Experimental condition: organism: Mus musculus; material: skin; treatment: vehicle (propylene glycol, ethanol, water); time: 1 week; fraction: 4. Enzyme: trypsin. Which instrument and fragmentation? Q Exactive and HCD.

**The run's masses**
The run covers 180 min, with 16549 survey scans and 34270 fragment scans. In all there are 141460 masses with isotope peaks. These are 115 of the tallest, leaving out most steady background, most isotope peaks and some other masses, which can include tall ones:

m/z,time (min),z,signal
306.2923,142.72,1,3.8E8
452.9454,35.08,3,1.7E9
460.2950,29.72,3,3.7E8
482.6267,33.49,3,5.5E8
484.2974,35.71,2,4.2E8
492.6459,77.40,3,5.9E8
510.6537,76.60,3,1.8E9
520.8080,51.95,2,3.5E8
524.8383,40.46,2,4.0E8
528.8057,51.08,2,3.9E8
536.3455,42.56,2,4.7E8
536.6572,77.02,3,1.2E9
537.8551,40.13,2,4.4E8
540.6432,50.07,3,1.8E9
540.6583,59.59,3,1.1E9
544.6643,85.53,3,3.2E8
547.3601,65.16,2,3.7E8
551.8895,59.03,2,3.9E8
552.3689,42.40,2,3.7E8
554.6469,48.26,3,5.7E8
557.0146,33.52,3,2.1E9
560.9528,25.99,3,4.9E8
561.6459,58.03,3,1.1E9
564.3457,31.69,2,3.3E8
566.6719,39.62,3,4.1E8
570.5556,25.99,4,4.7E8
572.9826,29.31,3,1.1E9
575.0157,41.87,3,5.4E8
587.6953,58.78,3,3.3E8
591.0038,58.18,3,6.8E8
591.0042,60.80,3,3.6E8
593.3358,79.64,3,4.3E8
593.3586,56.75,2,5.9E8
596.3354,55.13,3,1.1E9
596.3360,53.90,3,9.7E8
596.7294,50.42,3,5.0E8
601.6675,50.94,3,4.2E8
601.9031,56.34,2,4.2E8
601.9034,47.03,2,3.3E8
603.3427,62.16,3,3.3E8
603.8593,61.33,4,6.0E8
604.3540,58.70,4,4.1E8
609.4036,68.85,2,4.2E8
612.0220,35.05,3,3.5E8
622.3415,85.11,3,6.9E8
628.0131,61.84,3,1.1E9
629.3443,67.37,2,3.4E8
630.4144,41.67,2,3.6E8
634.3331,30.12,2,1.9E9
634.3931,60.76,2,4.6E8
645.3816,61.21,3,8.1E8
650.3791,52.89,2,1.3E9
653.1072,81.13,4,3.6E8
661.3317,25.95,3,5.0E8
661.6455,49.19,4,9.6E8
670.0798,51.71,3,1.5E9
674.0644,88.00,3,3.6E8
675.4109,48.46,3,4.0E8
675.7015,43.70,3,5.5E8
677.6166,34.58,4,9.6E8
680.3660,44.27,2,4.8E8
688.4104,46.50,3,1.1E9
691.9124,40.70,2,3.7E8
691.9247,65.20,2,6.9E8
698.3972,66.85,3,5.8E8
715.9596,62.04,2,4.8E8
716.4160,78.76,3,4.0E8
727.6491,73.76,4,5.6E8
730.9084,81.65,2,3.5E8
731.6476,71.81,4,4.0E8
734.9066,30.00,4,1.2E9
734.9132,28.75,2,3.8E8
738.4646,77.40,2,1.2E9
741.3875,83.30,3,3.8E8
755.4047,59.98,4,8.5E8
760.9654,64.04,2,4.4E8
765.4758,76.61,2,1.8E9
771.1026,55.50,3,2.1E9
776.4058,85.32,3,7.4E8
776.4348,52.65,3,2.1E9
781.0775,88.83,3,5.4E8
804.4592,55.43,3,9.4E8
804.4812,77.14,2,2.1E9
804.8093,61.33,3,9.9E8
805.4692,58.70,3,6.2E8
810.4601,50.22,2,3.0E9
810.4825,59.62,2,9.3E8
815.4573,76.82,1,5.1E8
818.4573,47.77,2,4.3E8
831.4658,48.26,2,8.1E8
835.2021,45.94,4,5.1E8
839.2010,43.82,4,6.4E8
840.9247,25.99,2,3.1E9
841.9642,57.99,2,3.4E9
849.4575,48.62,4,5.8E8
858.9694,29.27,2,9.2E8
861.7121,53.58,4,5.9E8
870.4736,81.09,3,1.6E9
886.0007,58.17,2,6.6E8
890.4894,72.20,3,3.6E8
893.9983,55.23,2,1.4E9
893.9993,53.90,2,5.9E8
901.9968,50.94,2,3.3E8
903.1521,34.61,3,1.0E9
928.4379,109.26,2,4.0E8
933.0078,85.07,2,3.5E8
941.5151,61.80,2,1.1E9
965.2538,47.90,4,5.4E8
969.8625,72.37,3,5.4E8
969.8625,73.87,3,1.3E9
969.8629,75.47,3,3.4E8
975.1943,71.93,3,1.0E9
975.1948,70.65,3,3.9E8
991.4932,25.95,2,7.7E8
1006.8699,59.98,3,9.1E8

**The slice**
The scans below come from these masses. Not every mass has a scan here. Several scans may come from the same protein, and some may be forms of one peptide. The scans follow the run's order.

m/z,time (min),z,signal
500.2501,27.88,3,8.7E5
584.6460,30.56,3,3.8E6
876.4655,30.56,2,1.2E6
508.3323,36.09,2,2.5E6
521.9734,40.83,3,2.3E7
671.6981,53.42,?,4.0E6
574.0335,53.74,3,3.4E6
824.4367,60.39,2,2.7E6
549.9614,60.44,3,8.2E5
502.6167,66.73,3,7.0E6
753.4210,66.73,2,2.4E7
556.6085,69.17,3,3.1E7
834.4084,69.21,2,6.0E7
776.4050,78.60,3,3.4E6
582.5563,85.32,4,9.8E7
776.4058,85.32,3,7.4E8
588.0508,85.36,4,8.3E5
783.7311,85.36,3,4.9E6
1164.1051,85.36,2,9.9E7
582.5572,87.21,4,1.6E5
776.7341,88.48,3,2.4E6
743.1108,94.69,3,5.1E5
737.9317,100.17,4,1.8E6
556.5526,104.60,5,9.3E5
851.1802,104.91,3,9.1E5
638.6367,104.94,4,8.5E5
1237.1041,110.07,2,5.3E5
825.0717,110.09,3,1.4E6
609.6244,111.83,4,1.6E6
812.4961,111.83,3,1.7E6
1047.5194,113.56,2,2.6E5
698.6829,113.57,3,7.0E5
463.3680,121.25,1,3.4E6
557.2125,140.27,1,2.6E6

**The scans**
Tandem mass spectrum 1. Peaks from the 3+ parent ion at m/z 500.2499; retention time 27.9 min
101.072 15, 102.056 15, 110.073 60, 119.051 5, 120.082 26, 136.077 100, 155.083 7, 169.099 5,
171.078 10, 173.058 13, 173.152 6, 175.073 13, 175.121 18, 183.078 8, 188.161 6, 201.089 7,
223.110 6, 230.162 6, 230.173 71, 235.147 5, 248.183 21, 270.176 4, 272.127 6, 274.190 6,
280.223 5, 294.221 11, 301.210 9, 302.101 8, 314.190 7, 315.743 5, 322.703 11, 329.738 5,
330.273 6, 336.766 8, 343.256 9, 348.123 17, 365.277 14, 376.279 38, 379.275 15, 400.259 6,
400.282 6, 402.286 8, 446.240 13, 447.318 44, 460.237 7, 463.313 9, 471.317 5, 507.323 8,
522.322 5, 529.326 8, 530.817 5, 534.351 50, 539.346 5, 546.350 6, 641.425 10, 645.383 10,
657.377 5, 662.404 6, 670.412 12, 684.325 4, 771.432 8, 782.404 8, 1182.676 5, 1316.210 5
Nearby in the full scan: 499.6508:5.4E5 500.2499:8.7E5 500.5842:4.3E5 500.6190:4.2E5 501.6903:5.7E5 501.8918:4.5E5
Top hit: not identified

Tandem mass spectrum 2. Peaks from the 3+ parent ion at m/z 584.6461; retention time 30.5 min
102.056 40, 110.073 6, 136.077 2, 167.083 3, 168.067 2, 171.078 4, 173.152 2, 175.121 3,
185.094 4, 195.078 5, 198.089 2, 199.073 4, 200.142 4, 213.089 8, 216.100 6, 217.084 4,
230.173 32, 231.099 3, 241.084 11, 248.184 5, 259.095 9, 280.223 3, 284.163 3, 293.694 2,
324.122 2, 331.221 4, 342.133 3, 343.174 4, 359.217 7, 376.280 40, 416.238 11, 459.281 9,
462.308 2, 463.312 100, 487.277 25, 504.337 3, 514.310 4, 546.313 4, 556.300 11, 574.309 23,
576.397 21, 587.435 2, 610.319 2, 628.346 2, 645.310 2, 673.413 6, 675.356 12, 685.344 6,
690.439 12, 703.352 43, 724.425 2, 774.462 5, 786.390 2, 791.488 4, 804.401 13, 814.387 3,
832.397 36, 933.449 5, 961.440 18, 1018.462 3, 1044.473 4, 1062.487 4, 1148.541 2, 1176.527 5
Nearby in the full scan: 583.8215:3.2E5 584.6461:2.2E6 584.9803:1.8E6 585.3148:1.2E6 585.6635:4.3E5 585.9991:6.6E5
Top hit: (tmt)-EGASEEETNLSK(tmt), confident, 99%
Annotation: y1 at 376.280; y2 at 463.312; y3 at 576.397; y4 at 690.439; y5 at 791.488; b1 at 359.217; b2 at 416.238; b3 at 487.277; b4 at 574.309; b5 at 703.352; b6 at 832.397; b7 at 961.440; b8 at 1062.487; b9 at 1176.527; y4-NH3 at 673.413; y5-NH3 at 774.462; b4-H2O at 556.300; b5-H2O at 685.344; b6-H2O at 814.387; b8-H2O at 1044.473; a1 at 331.221; a3 at 459.281; a4 at 546.313; a5 at 675.356; a6 at 804.401; a7 at 933.449; a9 at 1148.541; int(TN-H2O) at 198.089; int(SE-H2O) at 199.073; int(ET-H2O) at 213.089; int(TN) at 216.100; int(SE) at 217.084; int(ET) at 231.099; int(EE-H2O) at 241.084; int(EE) at 259.095; E immonium at 102.056; whole tag at 230.173

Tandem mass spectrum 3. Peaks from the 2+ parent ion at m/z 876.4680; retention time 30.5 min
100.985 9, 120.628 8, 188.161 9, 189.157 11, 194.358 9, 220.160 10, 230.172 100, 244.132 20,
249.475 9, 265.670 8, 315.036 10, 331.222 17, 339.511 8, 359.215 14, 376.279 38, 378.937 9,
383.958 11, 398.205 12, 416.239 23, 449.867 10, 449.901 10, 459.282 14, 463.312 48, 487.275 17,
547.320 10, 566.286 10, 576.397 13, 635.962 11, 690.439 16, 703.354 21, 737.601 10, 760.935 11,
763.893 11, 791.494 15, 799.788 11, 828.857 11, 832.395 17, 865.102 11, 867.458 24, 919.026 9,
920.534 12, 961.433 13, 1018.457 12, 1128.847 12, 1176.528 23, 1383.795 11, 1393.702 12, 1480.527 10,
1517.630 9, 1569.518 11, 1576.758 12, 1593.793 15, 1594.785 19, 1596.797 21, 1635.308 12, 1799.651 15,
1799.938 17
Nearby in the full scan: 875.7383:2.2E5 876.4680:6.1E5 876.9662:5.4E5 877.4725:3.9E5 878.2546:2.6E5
Same neutral mass as scan 2, in a different charge state and at about the same time. Shared peaks include scan 2's b6, b7, b9, y1, y2, y3, y4 and y5.
Top hit: (tmt)-EGASEEETNLSK(tmt), confident, 99%
Annotation: y1 at 376.279; y2 at 463.312; y3 at 576.397; y4 at 690.439; y5 at 791.494; y6 at 920.534; y11 at 1393.702; b1 at 359.215; b2 at 416.239; b3 at 487.275; b5 at 703.354; b6 at 832.395; b7 at 961.433; b9 at 1176.528; a1 at 331.222; a3 at 459.282; precursor-H2O++ at 867.458; whole tag at 230.172

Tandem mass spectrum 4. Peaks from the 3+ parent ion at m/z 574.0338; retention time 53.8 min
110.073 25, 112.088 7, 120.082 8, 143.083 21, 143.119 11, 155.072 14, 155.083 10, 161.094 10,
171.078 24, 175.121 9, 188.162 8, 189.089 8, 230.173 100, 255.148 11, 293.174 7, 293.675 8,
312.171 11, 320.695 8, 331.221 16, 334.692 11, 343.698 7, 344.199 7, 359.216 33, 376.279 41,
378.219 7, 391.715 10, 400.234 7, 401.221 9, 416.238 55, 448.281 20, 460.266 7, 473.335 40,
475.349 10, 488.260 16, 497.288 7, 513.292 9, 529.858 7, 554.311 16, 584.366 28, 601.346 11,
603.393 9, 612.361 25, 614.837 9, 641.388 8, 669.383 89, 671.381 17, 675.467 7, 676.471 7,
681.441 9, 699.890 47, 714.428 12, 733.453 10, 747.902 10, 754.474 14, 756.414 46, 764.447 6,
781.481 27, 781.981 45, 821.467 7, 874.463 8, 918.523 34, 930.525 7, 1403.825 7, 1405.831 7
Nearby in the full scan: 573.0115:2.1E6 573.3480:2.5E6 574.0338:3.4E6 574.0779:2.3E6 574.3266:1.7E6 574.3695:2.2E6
Top hit: (tmt)-EELLC(cam)LK(tmt)K(tmt), possible, 55%; or (tmt)-EELIC(cam)LK(tmt)K(tmt), unlikely, 35%
Mass alone cannot separate the I and L versions.
Annotation, assuming the first: y1 at 376.279; y7++ at 681.441; b1 at 359.216; b2 at 488.260; b3 at 601.346; b4 at 714.428; b5 at 874.463; a1 at 331.221; a2 at 460.266; whole tag at 230.173

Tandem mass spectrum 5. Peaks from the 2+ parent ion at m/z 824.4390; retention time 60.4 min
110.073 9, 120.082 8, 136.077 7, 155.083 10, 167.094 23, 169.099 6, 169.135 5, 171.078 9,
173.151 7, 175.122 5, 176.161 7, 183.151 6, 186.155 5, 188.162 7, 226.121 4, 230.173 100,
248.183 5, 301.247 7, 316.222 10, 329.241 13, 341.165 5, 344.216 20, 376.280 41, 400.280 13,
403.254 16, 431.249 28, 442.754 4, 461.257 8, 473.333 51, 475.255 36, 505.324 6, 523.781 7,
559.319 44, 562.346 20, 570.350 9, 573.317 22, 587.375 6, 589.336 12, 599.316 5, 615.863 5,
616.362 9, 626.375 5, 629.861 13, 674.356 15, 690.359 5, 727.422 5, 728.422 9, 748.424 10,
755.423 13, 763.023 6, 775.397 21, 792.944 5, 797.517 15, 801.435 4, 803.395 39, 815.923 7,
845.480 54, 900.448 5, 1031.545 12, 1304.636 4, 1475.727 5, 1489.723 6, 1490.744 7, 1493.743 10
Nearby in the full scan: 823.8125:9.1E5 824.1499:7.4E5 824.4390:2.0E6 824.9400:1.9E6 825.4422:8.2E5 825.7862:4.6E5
Top hit: (tmt)-NSWGEPWGEK(tmt), confident, 99%
Annotation: y1 at 376.280; y2 at 505.324; y3 at 562.346; y4 at 748.424; y5 at 845.480; y7 at 1031.545; b1 at 344.216; b2 at 431.249; b4 at 674.356; b5 at 803.395; b6 at 900.448; b3-H2O at 599.316; a1 at 316.222; a2 at 403.254; a3 at 589.336; a5 at 775.397; precursor-NH3++ at 815.923; int(PWG) at 341.165; whole tag at 230.173

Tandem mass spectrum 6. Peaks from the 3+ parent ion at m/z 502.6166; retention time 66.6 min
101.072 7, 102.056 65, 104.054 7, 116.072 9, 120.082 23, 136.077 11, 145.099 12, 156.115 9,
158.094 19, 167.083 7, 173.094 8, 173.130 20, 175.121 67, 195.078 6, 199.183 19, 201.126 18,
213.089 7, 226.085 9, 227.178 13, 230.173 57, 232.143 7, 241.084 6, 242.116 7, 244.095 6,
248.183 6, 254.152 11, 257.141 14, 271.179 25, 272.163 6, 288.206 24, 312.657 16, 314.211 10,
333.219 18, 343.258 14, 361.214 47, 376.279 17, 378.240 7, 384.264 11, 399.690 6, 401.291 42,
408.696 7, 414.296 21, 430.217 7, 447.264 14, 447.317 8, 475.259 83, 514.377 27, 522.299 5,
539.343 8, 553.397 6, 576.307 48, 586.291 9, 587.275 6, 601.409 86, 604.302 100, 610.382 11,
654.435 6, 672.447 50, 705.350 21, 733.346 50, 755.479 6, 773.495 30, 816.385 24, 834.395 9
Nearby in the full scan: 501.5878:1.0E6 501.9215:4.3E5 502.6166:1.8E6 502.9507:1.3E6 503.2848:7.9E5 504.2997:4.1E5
Top hit: (tmt)-MNEETASLLLR, confident, 99%
Annotation: y1 at 175.121; y2 at 288.206; y3 at 401.291; y4 at 514.377; y5 at 601.409; y6 at 672.447; y7 at 773.495; b1 at 361.214; b2 at 475.259; b3 at 604.302; b4 at 733.346; b5 at 834.395; y1-NH3 at 158.094; y2-NH3 at 271.179; y3-NH3 at 384.264; y6-H2O at 654.435; y7-H2O at 755.479; b3-H2O at 586.291; b3-NH3 at 587.275; b5-H2O at 816.385; a1 at 333.219; a2 at 447.264; a3 at 576.307; a4 at 705.350; int(TA-CO) at 145.099; int(TA) at 173.094; int(SL-CO) at 173.130; int(LL-CO) at 199.183; int(SL) at 201.126; int(NE-H2O) at 226.085; int(LL) at 227.178; int(NE) at 244.095; int(ASL-H2O) at 254.152; int(ASL) at 272.163; int(SLL) at 314.211; E immonium at 102.056; M immonium at 104.054; whole tag at 230.173

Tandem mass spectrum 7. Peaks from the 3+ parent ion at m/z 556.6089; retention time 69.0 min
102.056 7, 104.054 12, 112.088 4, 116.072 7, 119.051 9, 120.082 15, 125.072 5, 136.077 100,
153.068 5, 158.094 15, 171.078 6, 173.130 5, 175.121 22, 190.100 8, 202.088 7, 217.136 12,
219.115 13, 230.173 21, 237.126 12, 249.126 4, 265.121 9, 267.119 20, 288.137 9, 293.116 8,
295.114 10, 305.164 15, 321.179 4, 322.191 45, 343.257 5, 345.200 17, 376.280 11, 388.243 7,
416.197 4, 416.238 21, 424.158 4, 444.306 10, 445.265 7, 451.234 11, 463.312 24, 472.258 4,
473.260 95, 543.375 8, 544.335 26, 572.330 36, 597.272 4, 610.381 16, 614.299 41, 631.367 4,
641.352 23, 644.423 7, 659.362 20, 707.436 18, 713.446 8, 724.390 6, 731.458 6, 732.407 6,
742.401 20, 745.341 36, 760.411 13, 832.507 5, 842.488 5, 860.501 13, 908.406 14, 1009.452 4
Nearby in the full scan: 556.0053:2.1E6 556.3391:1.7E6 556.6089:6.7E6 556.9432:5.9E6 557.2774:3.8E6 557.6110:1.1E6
Top hit: (tmt)-DAGVSTYMYEFR, confident, 99%
Annotation: y1 at 175.121; y2 at 322.191; y3 at 451.234; y4 at 614.299; y5 at 745.341; y6 at 908.406; y7 at 1009.452; b1 at 345.200; b2 at 416.238; b3 at 473.260; b4 at 572.330; b5 at 659.362; b6 at 760.411; y1-NH3 at 158.094; y2-NH3 at 305.164; y4-NH3 at 597.272; b5-H2O at 641.352; b6-H2O at 742.401; a2 at 388.243; a3 at 445.265; a4 at 544.335; a5 at 631.367; int(TY-CO) at 237.126; int(TY) at 265.121; int(YM-CO) at 267.119; int(YE) at 293.116; int(YM) at 295.114; int(MYE) at 424.158; E immonium at 102.056; M immonium at 104.054; R-NH3 immonium at 112.088; F immonium at 120.082; Y immonium at 136.077; whole tag at 230.173
Further peaks fit a co-eluting peptide: (tmt)-ITVTSEVPFSK(tmt)/3 at m/z 556.01, with y1 at 376.280; b2 at 444.306; y2 at 463.312; b3 at 543.375; y3 at 610.381; b4 at 644.423; y4 at 707.436; b5 at 731.458; b6 at 860.501

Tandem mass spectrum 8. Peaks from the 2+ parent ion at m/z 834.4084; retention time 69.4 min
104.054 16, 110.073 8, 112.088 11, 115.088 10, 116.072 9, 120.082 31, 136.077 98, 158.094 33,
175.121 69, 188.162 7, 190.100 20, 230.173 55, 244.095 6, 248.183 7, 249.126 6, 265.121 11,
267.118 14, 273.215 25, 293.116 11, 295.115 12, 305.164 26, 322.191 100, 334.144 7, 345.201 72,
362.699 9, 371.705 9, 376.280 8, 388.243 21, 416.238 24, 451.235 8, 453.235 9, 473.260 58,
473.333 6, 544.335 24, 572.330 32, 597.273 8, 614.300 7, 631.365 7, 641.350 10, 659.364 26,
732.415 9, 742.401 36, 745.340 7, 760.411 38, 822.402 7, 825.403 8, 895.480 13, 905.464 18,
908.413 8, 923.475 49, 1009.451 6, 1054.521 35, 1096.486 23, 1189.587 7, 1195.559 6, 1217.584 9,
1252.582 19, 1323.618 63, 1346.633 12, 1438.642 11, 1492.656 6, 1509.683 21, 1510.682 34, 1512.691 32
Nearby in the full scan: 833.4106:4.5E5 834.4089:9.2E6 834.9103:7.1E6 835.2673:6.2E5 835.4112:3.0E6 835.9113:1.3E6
Same neutral mass as scan 7, at another charge and at about the same time. Recurring here: that scan's b6, y1, y2, y3, y4, y5, y6 and y7.
Top hit: (tmt)-DAGVSTYMYEFR, confident, 99%
Annotation: y1 at 175.121; y2 at 322.191; y3 at 451.235; y4 at 614.300; y5 at 745.340; y6 at 908.413; y7 at 1009.451; y8 at 1096.486; y9 at 1195.559; y10 at 1252.582; y11 at 1323.618; b1 at 345.201; b2 at 416.238; b3 at 473.260; b4 at 572.330; b5 at 659.364; b6 at 760.411; b7 at 923.475; b8 at 1054.521; b9 at 1217.584; b10 at 1346.633; y1-NH3 at 158.094; y2-NH3 at 305.164; y4-NH3 at 597.273; b5-H2O at 641.350; b6-H2O at 742.401; b7-H2O at 905.464; a2 at 388.243; a4 at 544.335; a5 at 631.365; a6 at 732.415; a7 at 895.480; a9 at 1189.587; precursor-H2O++ at 825.403; int(TY) at 265.121; int(YM-CO) at 267.118; int(YE) at 293.116; int(YM) at 295.115; M immonium at 104.054; R-NH3 immonium at 112.088; F immonium at 120.082; Y immonium at 136.077; whole tag at 230.173

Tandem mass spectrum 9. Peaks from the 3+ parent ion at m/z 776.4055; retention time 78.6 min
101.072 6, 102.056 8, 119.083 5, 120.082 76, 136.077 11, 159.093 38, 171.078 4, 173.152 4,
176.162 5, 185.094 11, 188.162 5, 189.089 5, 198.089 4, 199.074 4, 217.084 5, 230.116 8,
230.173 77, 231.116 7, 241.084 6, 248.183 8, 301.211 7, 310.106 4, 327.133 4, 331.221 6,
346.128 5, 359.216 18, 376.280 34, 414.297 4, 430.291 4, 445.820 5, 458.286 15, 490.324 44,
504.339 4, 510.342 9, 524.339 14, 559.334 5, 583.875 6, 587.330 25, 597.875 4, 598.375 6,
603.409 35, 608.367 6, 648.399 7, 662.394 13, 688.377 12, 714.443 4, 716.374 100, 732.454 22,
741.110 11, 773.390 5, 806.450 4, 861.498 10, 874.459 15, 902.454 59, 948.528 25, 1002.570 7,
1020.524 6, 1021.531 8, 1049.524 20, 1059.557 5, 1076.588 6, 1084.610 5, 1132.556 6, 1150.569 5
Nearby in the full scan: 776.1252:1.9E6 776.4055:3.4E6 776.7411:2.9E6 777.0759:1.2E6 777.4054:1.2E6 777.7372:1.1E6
Top hit: (tmt)-EVEEWFTTQSEELNK(tmt), confident, 99%
Annotation: y1 at 376.280; y2 at 490.324; y3 at 603.409; y4 at 732.454; y5 at 861.498; y6 at 948.528; y7 at 1076.588; b1 at 359.216; b2 at 458.286; b3 at 587.330; b4 at 716.374; b5 at 902.454; b6 at 1049.524; b7 at 1150.569; y4-H2O at 714.443; y7-NH3 at 1059.557; b7-H2O at 1132.556; a1 at 331.221; a2 at 430.291; a3 at 559.334; a4 at 688.377; a5 at 874.459; a6 at 1021.531; int(SE-CO) at 189.089; int(SE-H2O) at 199.074; int(SE) at 217.084; int(TQ) at 230.116; int(SEE) at 346.128; Q immonium at 101.072; E immonium at 102.056; F immonium at 120.082; W immonium at 159.093; whole tag at 230.173

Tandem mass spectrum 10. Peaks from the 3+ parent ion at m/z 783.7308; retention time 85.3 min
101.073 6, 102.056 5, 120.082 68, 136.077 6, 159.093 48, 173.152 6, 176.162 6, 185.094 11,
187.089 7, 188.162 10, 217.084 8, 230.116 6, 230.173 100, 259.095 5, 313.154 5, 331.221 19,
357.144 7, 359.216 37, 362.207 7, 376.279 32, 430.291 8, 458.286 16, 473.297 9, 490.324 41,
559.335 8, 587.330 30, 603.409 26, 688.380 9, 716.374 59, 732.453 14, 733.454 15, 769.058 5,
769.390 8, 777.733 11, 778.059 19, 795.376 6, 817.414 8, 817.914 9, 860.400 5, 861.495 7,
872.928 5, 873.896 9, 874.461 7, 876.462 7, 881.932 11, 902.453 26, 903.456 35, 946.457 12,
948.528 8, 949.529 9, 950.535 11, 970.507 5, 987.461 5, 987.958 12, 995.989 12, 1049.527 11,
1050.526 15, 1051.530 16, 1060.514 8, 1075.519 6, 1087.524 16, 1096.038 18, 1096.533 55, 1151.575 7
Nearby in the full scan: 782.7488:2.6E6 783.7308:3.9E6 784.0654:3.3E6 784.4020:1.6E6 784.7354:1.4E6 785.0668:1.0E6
Compared with scan 9, the neutral mass is about 21.98 Da heavier. Recurring here: scan 9's b3, b4, b5, b6, y1, y2, y3 and y4. Moved by the same mass: that scan's y6 to 970.507.
Top hit: (tmt)-EVEEWFTTQSEELNK(tmt), carrying a sodium ion in place of a proton (+21.982 Da) at an undetermined site, probable, 90%
Annotation: y1 at 376.279; y2 at 490.324; y3 at 603.409; y4 at 732.453; y6 at 970.507; y11++ at 817.414; y12++ at 881.932; y13++ at 946.457; y14++ at 995.989; b1 at 359.216; b2 at 458.286; b3 at 587.330; b4 at 716.374; b5 at 902.453; b6 at 1049.527; y2-NH3 at 473.297; y12-H2O++ at 872.928; a1 at 331.221; a2 at 430.291; a3 at 559.335; a4 at 688.380; a5 at 874.461; precursor-H2O+++ at 777.733; precursor-NH3+++ at 778.059; int(TQ) at 230.116; int(EE) at 259.095; Q immonium at 101.073; E immonium at 102.056; F immonium at 120.082; W immonium at 159.093; whole tag at 230.173; y11++ M+1 at 817.914; b6 M+1 at 1050.526; b6 M+2 at 1051.530

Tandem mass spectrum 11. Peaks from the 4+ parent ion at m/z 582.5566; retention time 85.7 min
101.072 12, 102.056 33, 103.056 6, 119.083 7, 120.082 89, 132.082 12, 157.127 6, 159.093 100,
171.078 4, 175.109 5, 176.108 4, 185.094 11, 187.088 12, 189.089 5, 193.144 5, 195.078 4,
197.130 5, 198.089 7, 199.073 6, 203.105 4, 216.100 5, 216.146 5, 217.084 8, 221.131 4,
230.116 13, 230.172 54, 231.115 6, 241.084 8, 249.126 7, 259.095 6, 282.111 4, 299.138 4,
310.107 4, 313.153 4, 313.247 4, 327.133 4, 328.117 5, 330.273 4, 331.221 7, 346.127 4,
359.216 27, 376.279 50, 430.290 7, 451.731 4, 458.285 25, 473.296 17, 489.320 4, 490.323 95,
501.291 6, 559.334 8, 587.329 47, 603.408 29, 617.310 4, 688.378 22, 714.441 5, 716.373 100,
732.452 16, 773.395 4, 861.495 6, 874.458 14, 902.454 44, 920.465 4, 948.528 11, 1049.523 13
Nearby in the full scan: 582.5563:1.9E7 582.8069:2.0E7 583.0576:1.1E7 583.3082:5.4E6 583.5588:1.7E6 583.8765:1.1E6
The same neutral mass as scan 9, in a different charge state, but 7 min later. Recurring here: scan 9's b5, b6, y1, y2, y3, y4, y5 and y6.
Top hit: (tmt)-EVEEWFTTQSEELNK(tmt), confident, 99%
Annotation: y1 at 376.279; y2 at 490.323; y3 at 603.408; y4 at 732.452; y5 at 861.495; y6 at 948.528; b1 at 359.216; b2 at 458.285; b3 at 587.329; b4 at 716.373; b5 at 902.454; b6 at 1049.523; y2-NH3 at 473.296; y4-H2O at 714.441; a1 at 331.221; a2 at 430.290; a3 at 559.334; a4 at 688.378; a5 at 874.458; int(TT-CO) at 175.109; int(TT-H2O) at 185.094; int(SE-CO) at 189.089; int(QS-H2O) at 198.089; int(SE-H2O) at 199.073; int(TT) at 203.105; int(QS) at 216.100; int(SE) at 217.084; int(FT-CO) at 221.131; int(TQ) at 230.116; int(FT-H2O) at 231.115; int(EE-H2O) at 241.084; int(FT) at 249.126; int(EE) at 259.095; int(SEE-H2O) at 328.117; int(SEE) at 346.127; Q immonium at 101.072; E immonium at 102.056; F immonium at 120.082; W immonium at 159.093; whole tag at 230.172

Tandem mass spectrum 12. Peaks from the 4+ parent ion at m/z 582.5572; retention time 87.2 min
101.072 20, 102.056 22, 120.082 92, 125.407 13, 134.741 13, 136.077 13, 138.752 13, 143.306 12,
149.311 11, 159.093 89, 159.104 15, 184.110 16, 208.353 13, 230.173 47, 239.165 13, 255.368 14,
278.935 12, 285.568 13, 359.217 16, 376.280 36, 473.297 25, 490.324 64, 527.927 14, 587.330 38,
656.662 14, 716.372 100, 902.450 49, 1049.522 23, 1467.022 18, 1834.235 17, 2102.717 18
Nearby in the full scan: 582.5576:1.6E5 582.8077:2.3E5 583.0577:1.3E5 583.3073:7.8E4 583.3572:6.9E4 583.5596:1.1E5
Same precursor as scan 11, but 2 min later. The peaks in common include scan 11's b1, b3, b4, b5, b6, y1 and y2.
Top hit: (tmt)-EVEEWFTTQSEELNK(tmt), confident, 99%
Annotation: y1 at 376.280; y2 at 490.324; b1 at 359.217; b3 at 587.330; b4 at 716.372; b5 at 902.450; b6 at 1049.522; y2-NH3 at 473.297; Q immonium at 101.072; E immonium at 102.056; F immonium at 120.082; W immonium at 159.093; whole tag at 230.173

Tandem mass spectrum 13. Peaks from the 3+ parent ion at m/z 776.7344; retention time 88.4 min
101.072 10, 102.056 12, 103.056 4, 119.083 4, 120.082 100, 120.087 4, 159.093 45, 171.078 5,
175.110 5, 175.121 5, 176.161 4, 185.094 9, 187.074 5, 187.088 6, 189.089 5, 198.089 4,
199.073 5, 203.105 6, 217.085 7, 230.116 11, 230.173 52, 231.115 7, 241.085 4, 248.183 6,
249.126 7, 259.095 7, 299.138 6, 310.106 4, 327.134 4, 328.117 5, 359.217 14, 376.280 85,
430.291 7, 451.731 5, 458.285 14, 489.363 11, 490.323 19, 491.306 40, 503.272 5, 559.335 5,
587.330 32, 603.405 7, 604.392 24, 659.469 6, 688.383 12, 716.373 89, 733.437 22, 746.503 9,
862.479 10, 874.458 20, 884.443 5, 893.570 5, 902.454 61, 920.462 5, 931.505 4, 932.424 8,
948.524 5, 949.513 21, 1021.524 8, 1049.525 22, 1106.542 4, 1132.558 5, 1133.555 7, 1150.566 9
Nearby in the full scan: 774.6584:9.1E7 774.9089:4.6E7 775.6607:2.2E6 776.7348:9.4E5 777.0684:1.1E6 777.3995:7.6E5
Relative to scan 12, the neutral mass is about 0.98 Da heavier. Recurring here: that scan's b1, b3, b4, b5, b6 and y1. Shifted by that mass: that scan's y2 to 491.306.
Top hit: (tmt)-EVEEWFTTQSEELN(deam)K(tmt), confident, 98%
Annotation: y1 at 376.280; y2 at 491.306; y3 at 604.392; y4 at 733.437; y5 at 862.479; y6 at 949.513; b1 at 359.217; b2 at 458.285; b3 at 587.330; b4 at 716.373; b5 at 902.454; b6 at 1049.525; b7 at 1150.566; y6-H2O at 931.505; b5-H2O at 884.443; b7-H2O at 1132.558; a2 at 430.291; a3 at 559.335; a4 at 688.383; a5 at 874.458; a6 at 1021.524; int(TT-CO) at 175.110; int(TT-H2O) at 185.094; int(SE-CO) at 189.089; int(SE-H2O) at 199.073; int(TT) at 203.105; int(SE) at 217.085; int(TQ) at 230.116; int(FT-H2O) at 231.115; int(EE-H2O) at 241.085; int(FT) at 249.126; int(EE) at 259.095; Q immonium at 101.072; E immonium at 102.056; F immonium at 120.082; W immonium at 159.093; whole tag at 230.173; b7-H2O M+1 at 1133.555

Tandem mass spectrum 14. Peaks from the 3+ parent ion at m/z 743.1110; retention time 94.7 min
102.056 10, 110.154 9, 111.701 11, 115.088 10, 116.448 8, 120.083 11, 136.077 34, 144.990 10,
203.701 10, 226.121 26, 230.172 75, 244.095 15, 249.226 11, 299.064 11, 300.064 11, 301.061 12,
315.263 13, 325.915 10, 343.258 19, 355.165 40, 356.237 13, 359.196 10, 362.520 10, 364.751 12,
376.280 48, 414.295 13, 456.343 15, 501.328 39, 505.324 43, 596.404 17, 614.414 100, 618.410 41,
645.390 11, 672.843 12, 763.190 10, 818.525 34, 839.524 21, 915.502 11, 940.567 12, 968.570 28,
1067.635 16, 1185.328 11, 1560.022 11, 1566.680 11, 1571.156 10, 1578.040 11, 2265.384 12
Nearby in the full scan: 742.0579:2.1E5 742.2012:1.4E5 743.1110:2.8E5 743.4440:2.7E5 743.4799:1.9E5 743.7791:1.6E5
Top hit: (tmt)-IASLPQEVQDVSLLEK(tmt), confident, 99%
Annotation: y1 at 376.280; y2 at 505.324; y3 at 618.410; y5 at 818.525; b1 at 343.258; b2 at 414.295; b3 at 501.328; b4 at 614.414; b6 at 839.524; b7 at 968.570; b8 at 1067.635; b4-H2O at 596.404; a1 at 315.263; int(PQ) at 226.121; int(QD) at 244.095; int(PQE) at 355.165; E immonium at 102.056; whole tag at 230.172

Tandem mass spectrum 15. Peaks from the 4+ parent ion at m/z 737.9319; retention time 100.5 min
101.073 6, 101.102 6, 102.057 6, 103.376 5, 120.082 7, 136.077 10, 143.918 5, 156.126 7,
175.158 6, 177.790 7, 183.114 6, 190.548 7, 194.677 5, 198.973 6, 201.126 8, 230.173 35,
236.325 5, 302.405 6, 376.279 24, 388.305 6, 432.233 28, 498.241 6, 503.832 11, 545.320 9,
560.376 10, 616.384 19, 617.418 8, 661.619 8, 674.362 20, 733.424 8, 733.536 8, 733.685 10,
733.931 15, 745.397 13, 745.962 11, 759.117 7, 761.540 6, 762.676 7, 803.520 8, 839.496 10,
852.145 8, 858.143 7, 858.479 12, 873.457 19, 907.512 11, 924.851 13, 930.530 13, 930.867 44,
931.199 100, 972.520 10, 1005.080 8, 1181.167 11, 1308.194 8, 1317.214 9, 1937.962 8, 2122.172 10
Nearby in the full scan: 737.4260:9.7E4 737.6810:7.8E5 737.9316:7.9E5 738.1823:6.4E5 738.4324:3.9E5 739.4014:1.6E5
Top hit: (tmt)-SDLEAQVESLREELLC(cam)LK(tmt)K(tmt) isolated at M+1, confident, 99%
Annotation: y1 at 376.279; y2 at 733.536; y4++ at 503.832; y5++ at 560.376; y8++ at 745.962; y11+++ at 616.384; y17+++ at 839.496; b2 at 432.233; b3 at 545.320; b4 at 674.362; b5 at 745.397; b6 at 873.457; b7 at 972.520; b18+++ at 858.143; precursor-NH3++++ at 733.424; Q immonium at 101.073; E immonium at 102.057; whole tag at 230.173; b18+++ M+1 at 858.479

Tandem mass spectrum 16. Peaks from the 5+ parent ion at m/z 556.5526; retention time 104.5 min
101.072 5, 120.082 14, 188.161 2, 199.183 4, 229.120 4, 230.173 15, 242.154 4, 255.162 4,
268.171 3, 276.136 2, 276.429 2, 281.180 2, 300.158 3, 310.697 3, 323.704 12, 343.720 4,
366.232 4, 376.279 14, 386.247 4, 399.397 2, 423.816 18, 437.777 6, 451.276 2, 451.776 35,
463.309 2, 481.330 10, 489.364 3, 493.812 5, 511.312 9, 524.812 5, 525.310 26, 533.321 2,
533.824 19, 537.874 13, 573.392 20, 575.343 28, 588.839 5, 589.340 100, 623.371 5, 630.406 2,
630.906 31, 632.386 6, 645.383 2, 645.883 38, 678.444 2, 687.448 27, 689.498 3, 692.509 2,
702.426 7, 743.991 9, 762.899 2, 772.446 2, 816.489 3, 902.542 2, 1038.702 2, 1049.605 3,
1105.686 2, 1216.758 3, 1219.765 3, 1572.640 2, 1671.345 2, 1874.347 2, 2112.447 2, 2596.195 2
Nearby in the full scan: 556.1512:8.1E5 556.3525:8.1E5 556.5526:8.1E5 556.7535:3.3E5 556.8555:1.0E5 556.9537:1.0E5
Top hit: not identified

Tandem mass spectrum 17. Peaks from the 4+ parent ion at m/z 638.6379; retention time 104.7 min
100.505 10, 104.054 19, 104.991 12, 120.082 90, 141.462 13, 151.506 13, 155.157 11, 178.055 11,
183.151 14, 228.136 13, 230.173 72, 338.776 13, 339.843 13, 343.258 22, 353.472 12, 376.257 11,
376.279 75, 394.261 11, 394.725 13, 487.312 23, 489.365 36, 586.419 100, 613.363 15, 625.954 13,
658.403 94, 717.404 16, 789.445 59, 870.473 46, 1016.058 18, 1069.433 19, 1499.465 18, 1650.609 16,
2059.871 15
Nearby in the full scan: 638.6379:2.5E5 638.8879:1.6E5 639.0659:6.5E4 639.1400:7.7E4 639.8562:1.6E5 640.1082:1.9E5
Top hit: (tmt)-ILSDMFSTEK(tmt)EILPLK(tmt), probable, 90%
Annotation: y1 at 376.279; y2 at 489.365; y3 at 586.419; b1 at 343.258; b4 at 658.403; b5 at 789.445; b11++ at 870.473; int(EK(tmt)) at 487.312; int(TEK(tmt)E) at 717.404; M immonium at 104.054; F immonium at 120.082; whole tag at 230.173

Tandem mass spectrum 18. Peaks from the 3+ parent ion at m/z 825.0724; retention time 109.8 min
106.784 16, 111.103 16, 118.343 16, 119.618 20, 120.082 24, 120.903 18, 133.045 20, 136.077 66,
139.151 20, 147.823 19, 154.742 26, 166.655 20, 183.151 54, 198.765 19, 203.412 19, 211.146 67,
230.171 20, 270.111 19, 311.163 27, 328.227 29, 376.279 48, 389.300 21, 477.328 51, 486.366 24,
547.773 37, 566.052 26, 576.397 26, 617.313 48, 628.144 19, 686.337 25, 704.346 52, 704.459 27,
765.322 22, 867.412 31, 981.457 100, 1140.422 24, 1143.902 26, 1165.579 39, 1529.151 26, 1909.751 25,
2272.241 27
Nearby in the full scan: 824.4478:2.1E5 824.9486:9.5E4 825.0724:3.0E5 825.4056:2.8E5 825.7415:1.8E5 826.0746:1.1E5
Top hit: (tmt)-GGTGDSYNLAIESAC(cam)TFGDPIV, probable, 90%
Annotation: y3 at 328.227; b5 at 617.313; b6 at 704.346; b7 at 867.412; b8 at 981.457; b10 at 1165.579; b6-H2O at 686.337; int(GDP) at 270.111; F immonium at 120.082; C(cam) immonium at 133.045; Y immonium at 136.077; whole tag at 230.171

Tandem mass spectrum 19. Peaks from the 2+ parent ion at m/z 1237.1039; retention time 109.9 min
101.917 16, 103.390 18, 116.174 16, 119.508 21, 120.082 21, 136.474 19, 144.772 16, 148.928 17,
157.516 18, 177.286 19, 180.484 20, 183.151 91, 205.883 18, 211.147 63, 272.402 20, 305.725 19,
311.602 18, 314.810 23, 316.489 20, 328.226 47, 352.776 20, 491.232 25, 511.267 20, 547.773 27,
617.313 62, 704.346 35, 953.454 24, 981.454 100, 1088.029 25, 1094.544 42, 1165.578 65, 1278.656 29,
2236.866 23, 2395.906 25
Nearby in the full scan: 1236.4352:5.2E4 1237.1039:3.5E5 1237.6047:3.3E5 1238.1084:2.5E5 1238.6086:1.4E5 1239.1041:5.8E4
Same neutral mass as scan 18, at another charge and at about the same time. Shared peaks include that scan's b5, b6, b8, b10 and y3.
Top hit: (tmt)-GGTGDSYNLAIESAC(cam)TFGDPIV, probable, 90%
Annotation: y3 at 328.226; b5 at 617.313; b6 at 704.346; b8 at 981.454; b9 at 1094.544; b10 at 1165.578; b11 at 1278.656; a8 at 953.454; F immonium at 120.082

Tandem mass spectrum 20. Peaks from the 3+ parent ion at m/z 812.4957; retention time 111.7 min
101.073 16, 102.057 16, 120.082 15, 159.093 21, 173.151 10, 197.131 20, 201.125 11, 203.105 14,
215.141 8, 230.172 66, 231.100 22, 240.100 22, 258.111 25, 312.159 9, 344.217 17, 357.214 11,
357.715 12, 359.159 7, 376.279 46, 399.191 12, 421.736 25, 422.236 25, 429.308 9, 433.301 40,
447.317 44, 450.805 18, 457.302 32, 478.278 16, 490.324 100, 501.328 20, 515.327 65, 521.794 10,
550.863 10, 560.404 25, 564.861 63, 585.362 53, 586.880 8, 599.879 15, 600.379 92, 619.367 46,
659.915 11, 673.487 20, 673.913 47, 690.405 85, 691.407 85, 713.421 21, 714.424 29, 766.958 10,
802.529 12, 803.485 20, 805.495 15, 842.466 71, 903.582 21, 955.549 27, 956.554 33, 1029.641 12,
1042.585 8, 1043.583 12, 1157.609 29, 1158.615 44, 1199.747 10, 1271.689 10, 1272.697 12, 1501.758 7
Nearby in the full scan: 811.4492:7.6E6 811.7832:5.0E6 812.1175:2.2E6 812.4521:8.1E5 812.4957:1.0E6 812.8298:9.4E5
Top hit: (tmt)-LK(tmt)AEEVAFWTELLAK(tmt), confident, 99%
Annotation: y1 at 376.279; y2 at 447.317; y3 at 560.404; y4 at 673.487; y5 at 802.529; y6 at 903.582; b4++ at 450.805; b5 at 1029.641; b5++ at 515.327; b6++ at 564.861; b7 at 1199.747; b7++ at 600.379; b8++ at 673.913; b9++ at 766.958; y2-H2O at 429.308; E immonium at 102.057; F immonium at 120.082; W immonium at 159.093; whole tag at 230.172
Further peaks fit a co-eluting peptide: (tmt)-NLQQEISDLTEQIAEGGK(tmt)/3 at m/z 811.12, with y2 at 433.301; b2 at 457.302; y3 at 490.324; b3 at 585.362; y4 at 619.367; y5 at 690.405; b4 at 713.421; y6 at 803.485; b5 at 842.466; b6 at 955.549; b7 at 1042.585; b8 at 1157.609

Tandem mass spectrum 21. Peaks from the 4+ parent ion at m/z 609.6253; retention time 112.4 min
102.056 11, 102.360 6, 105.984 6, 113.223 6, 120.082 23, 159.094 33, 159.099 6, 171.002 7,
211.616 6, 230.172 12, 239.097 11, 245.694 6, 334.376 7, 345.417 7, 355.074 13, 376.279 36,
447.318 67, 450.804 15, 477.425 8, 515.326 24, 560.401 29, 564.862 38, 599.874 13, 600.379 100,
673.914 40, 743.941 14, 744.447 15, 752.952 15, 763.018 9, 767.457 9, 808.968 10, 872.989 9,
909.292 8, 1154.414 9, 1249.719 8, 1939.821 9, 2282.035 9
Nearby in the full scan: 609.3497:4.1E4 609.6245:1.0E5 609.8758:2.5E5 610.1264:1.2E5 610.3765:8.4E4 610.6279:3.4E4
The same neutral mass as scan 20, at another charge. Shared peaks include that scan's b4++, b5++, b6++, b7++, b8++, y1, y2 and y3.
Top hit: (tmt)-LK(tmt)AEEVAFWTELLAK(tmt), confident, 99%
Annotation: y1 at 376.279; y2 at 447.318; y3 at 560.401; b4++ at 450.804; b5++ at 515.326; b6++ at 564.862; b7++ at 600.379; b8++ at 673.914; b10-NH3++ at 808.968; b11-H2O++ at 872.989; E immonium at 102.056; F immonium at 120.082; W immonium at 159.094; whole tag at 230.172

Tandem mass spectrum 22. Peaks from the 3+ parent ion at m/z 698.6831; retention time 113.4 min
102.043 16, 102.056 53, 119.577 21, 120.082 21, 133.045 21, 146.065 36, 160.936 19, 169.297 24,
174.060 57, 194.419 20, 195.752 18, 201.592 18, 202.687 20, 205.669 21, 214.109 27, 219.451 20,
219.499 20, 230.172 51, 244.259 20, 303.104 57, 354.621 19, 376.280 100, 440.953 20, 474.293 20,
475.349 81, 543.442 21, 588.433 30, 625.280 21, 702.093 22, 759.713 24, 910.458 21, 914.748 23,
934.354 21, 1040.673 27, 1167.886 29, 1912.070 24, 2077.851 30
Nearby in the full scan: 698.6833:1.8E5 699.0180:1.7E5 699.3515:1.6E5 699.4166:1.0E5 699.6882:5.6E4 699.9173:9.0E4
Top hit: (ac)-MEMEQVNALC(cam)EELVK(tmt), probable, 90%
Annotation: y1 at 376.280; y2 at 475.349; y3 at 588.433; b1 at 174.060; b2 at 303.104; a1 at 146.065; E immonium at 102.056; C(cam) immonium at 133.045; whole tag at 230.172

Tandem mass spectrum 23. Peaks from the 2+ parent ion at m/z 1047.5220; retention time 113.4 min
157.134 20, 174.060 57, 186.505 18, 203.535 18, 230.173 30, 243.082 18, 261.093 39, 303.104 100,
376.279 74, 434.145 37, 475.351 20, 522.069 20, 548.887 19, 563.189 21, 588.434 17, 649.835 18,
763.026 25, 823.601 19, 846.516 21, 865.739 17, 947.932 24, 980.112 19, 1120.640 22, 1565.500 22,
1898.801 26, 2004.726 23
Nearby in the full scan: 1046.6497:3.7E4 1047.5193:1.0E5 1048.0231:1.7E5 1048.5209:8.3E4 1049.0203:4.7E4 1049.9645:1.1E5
Same neutral mass as scan 22, in a different charge state and at about the same time. The peaks in common include scan 22's b1, b2, y1, y2 and y3.
Top hit: (ac)-MEMEQVNALC(cam)EELVK(tmt), confident, 99%
Annotation: y1 at 376.279; y2 at 475.351; y3 at 588.434; y5 at 846.516; b1 at 174.060; b2 at 303.104; b3 at 434.145; b4 at 563.189; int(EM-H2O) at 243.082; int(EM) at 261.093; whole tag at 230.173

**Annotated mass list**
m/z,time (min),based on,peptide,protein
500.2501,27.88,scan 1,unknown,-
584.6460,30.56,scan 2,(tmt)-EGASEEETNLSK(tmt),Ces1c
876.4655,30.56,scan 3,(tmt)-EGASEEETNLSK(tmt),Ces1c
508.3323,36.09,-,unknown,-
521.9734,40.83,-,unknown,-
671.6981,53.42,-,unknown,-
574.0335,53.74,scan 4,(tmt)-EELLC(cam)LK(tmt)K(tmt) (I or L uncertain),Krt34 (or a close relative)
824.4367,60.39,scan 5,(tmt)-NSWGEPWGEK(tmt),Ctsz
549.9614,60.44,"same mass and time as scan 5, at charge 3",(tmt)-NSWGEPWGEK(tmt),Ctsz
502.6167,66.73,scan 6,(tmt)-MNEETASLLLR,Ces1c
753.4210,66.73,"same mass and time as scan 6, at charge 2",(tmt)-MNEETASLLLR,Ces1c
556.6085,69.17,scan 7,(tmt)-DAGVSTYMYEFR,Ces1c
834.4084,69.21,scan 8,(tmt)-DAGVSTYMYEFR,Ces1c
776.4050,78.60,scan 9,(tmt)-EVEEWFTTQSEELNK(tmt),Krt34 (or a close relative)
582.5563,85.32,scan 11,(tmt)-EVEEWFTTQSEELNK(tmt),Krt34 (or a close relative)
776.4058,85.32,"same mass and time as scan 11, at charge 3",(tmt)-EVEEWFTTQSEELNK(tmt),Krt34 (or a close relative)
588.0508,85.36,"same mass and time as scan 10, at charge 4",(tmt)-EVEEWFTTQSEELNK(tmt) + a sodium ion in place of a proton (+21.982 Da) (site open),Krt34 (or a close relative)
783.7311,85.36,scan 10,"(tmt)-EVEEWFTTQSEELNK(tmt) and a sodium ion in place of a proton (+21.982 Da), position not fixed by the fragments",Krt34 (or a close relative)
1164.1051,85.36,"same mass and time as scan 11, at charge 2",(tmt)-EVEEWFTTQSEELNK(tmt),Krt34 (or a close relative)
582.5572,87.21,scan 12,(tmt)-EVEEWFTTQSEELNK(tmt),Krt34 (or a close relative)
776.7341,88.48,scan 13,(tmt)-EVEEWFTTQSEELN(deam)K(tmt),Krt34 (or a close relative)
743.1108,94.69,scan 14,(tmt)-IASLPQEVQDVSLLEK(tmt),Rprd1b
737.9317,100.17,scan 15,(tmt)-SDLEAQVESLREELLC(cam)LK(tmt)K(tmt) isolated at M+1,Krt34 (or a close relative)
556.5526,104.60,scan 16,unknown,-
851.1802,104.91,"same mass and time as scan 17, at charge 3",(tmt)-ILSDMFSTEK(tmt)EILPLK(tmt),Ces1c
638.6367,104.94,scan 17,(tmt)-ILSDMFSTEK(tmt)EILPLK(tmt),Ces1c
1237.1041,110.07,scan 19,(tmt)-GGTGDSYNLAIESAC(cam)TFGDPIV,Ctsz
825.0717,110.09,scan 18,(tmt)-GGTGDSYNLAIESAC(cam)TFGDPIV,Ctsz
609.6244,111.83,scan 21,(tmt)-LK(tmt)AEEVAFWTELLAK(tmt),Ces1c
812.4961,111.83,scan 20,(tmt)-LK(tmt)AEEVAFWTELLAK(tmt),Ces1c
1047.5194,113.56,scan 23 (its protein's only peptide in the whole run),(ac)-MEMEQVNALC(cam)EELVK(tmt),Xpo5 (rests on one peptide)
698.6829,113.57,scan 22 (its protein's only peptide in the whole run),(ac)-MEMEQVNALC(cam)EELVK(tmt),Xpo5 (rests on one peptide)
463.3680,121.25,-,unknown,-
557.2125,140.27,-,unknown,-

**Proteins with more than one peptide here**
- Scans 2, 3, 6, 7, 8, 17, 20 and 21: 5 peptides of Carboxylesterase 1C (Ces1c, P23953, Mus musculus). These scans cover residues 96-111, 360-370, 426-437, 470-481 and 526-540 of its 554 residues.
- Scans 4, 9, 10, 11, 12, 13 and 15: 3 peptides of Keratin, type I cuticular Ha4 (Krt34, Q9D646, Mus musculus). These scans cover residues 174-192 and 242-256 of its 392 residues. 1 of the peptides could also come from a close relative.
- Scans 5, 18 and 19: 2 peptides of Cathepsin Z (Ctsz, Q9WUU7, Mus musculus). These scans cover residues 264-273 and 285-306 of its 306 residues.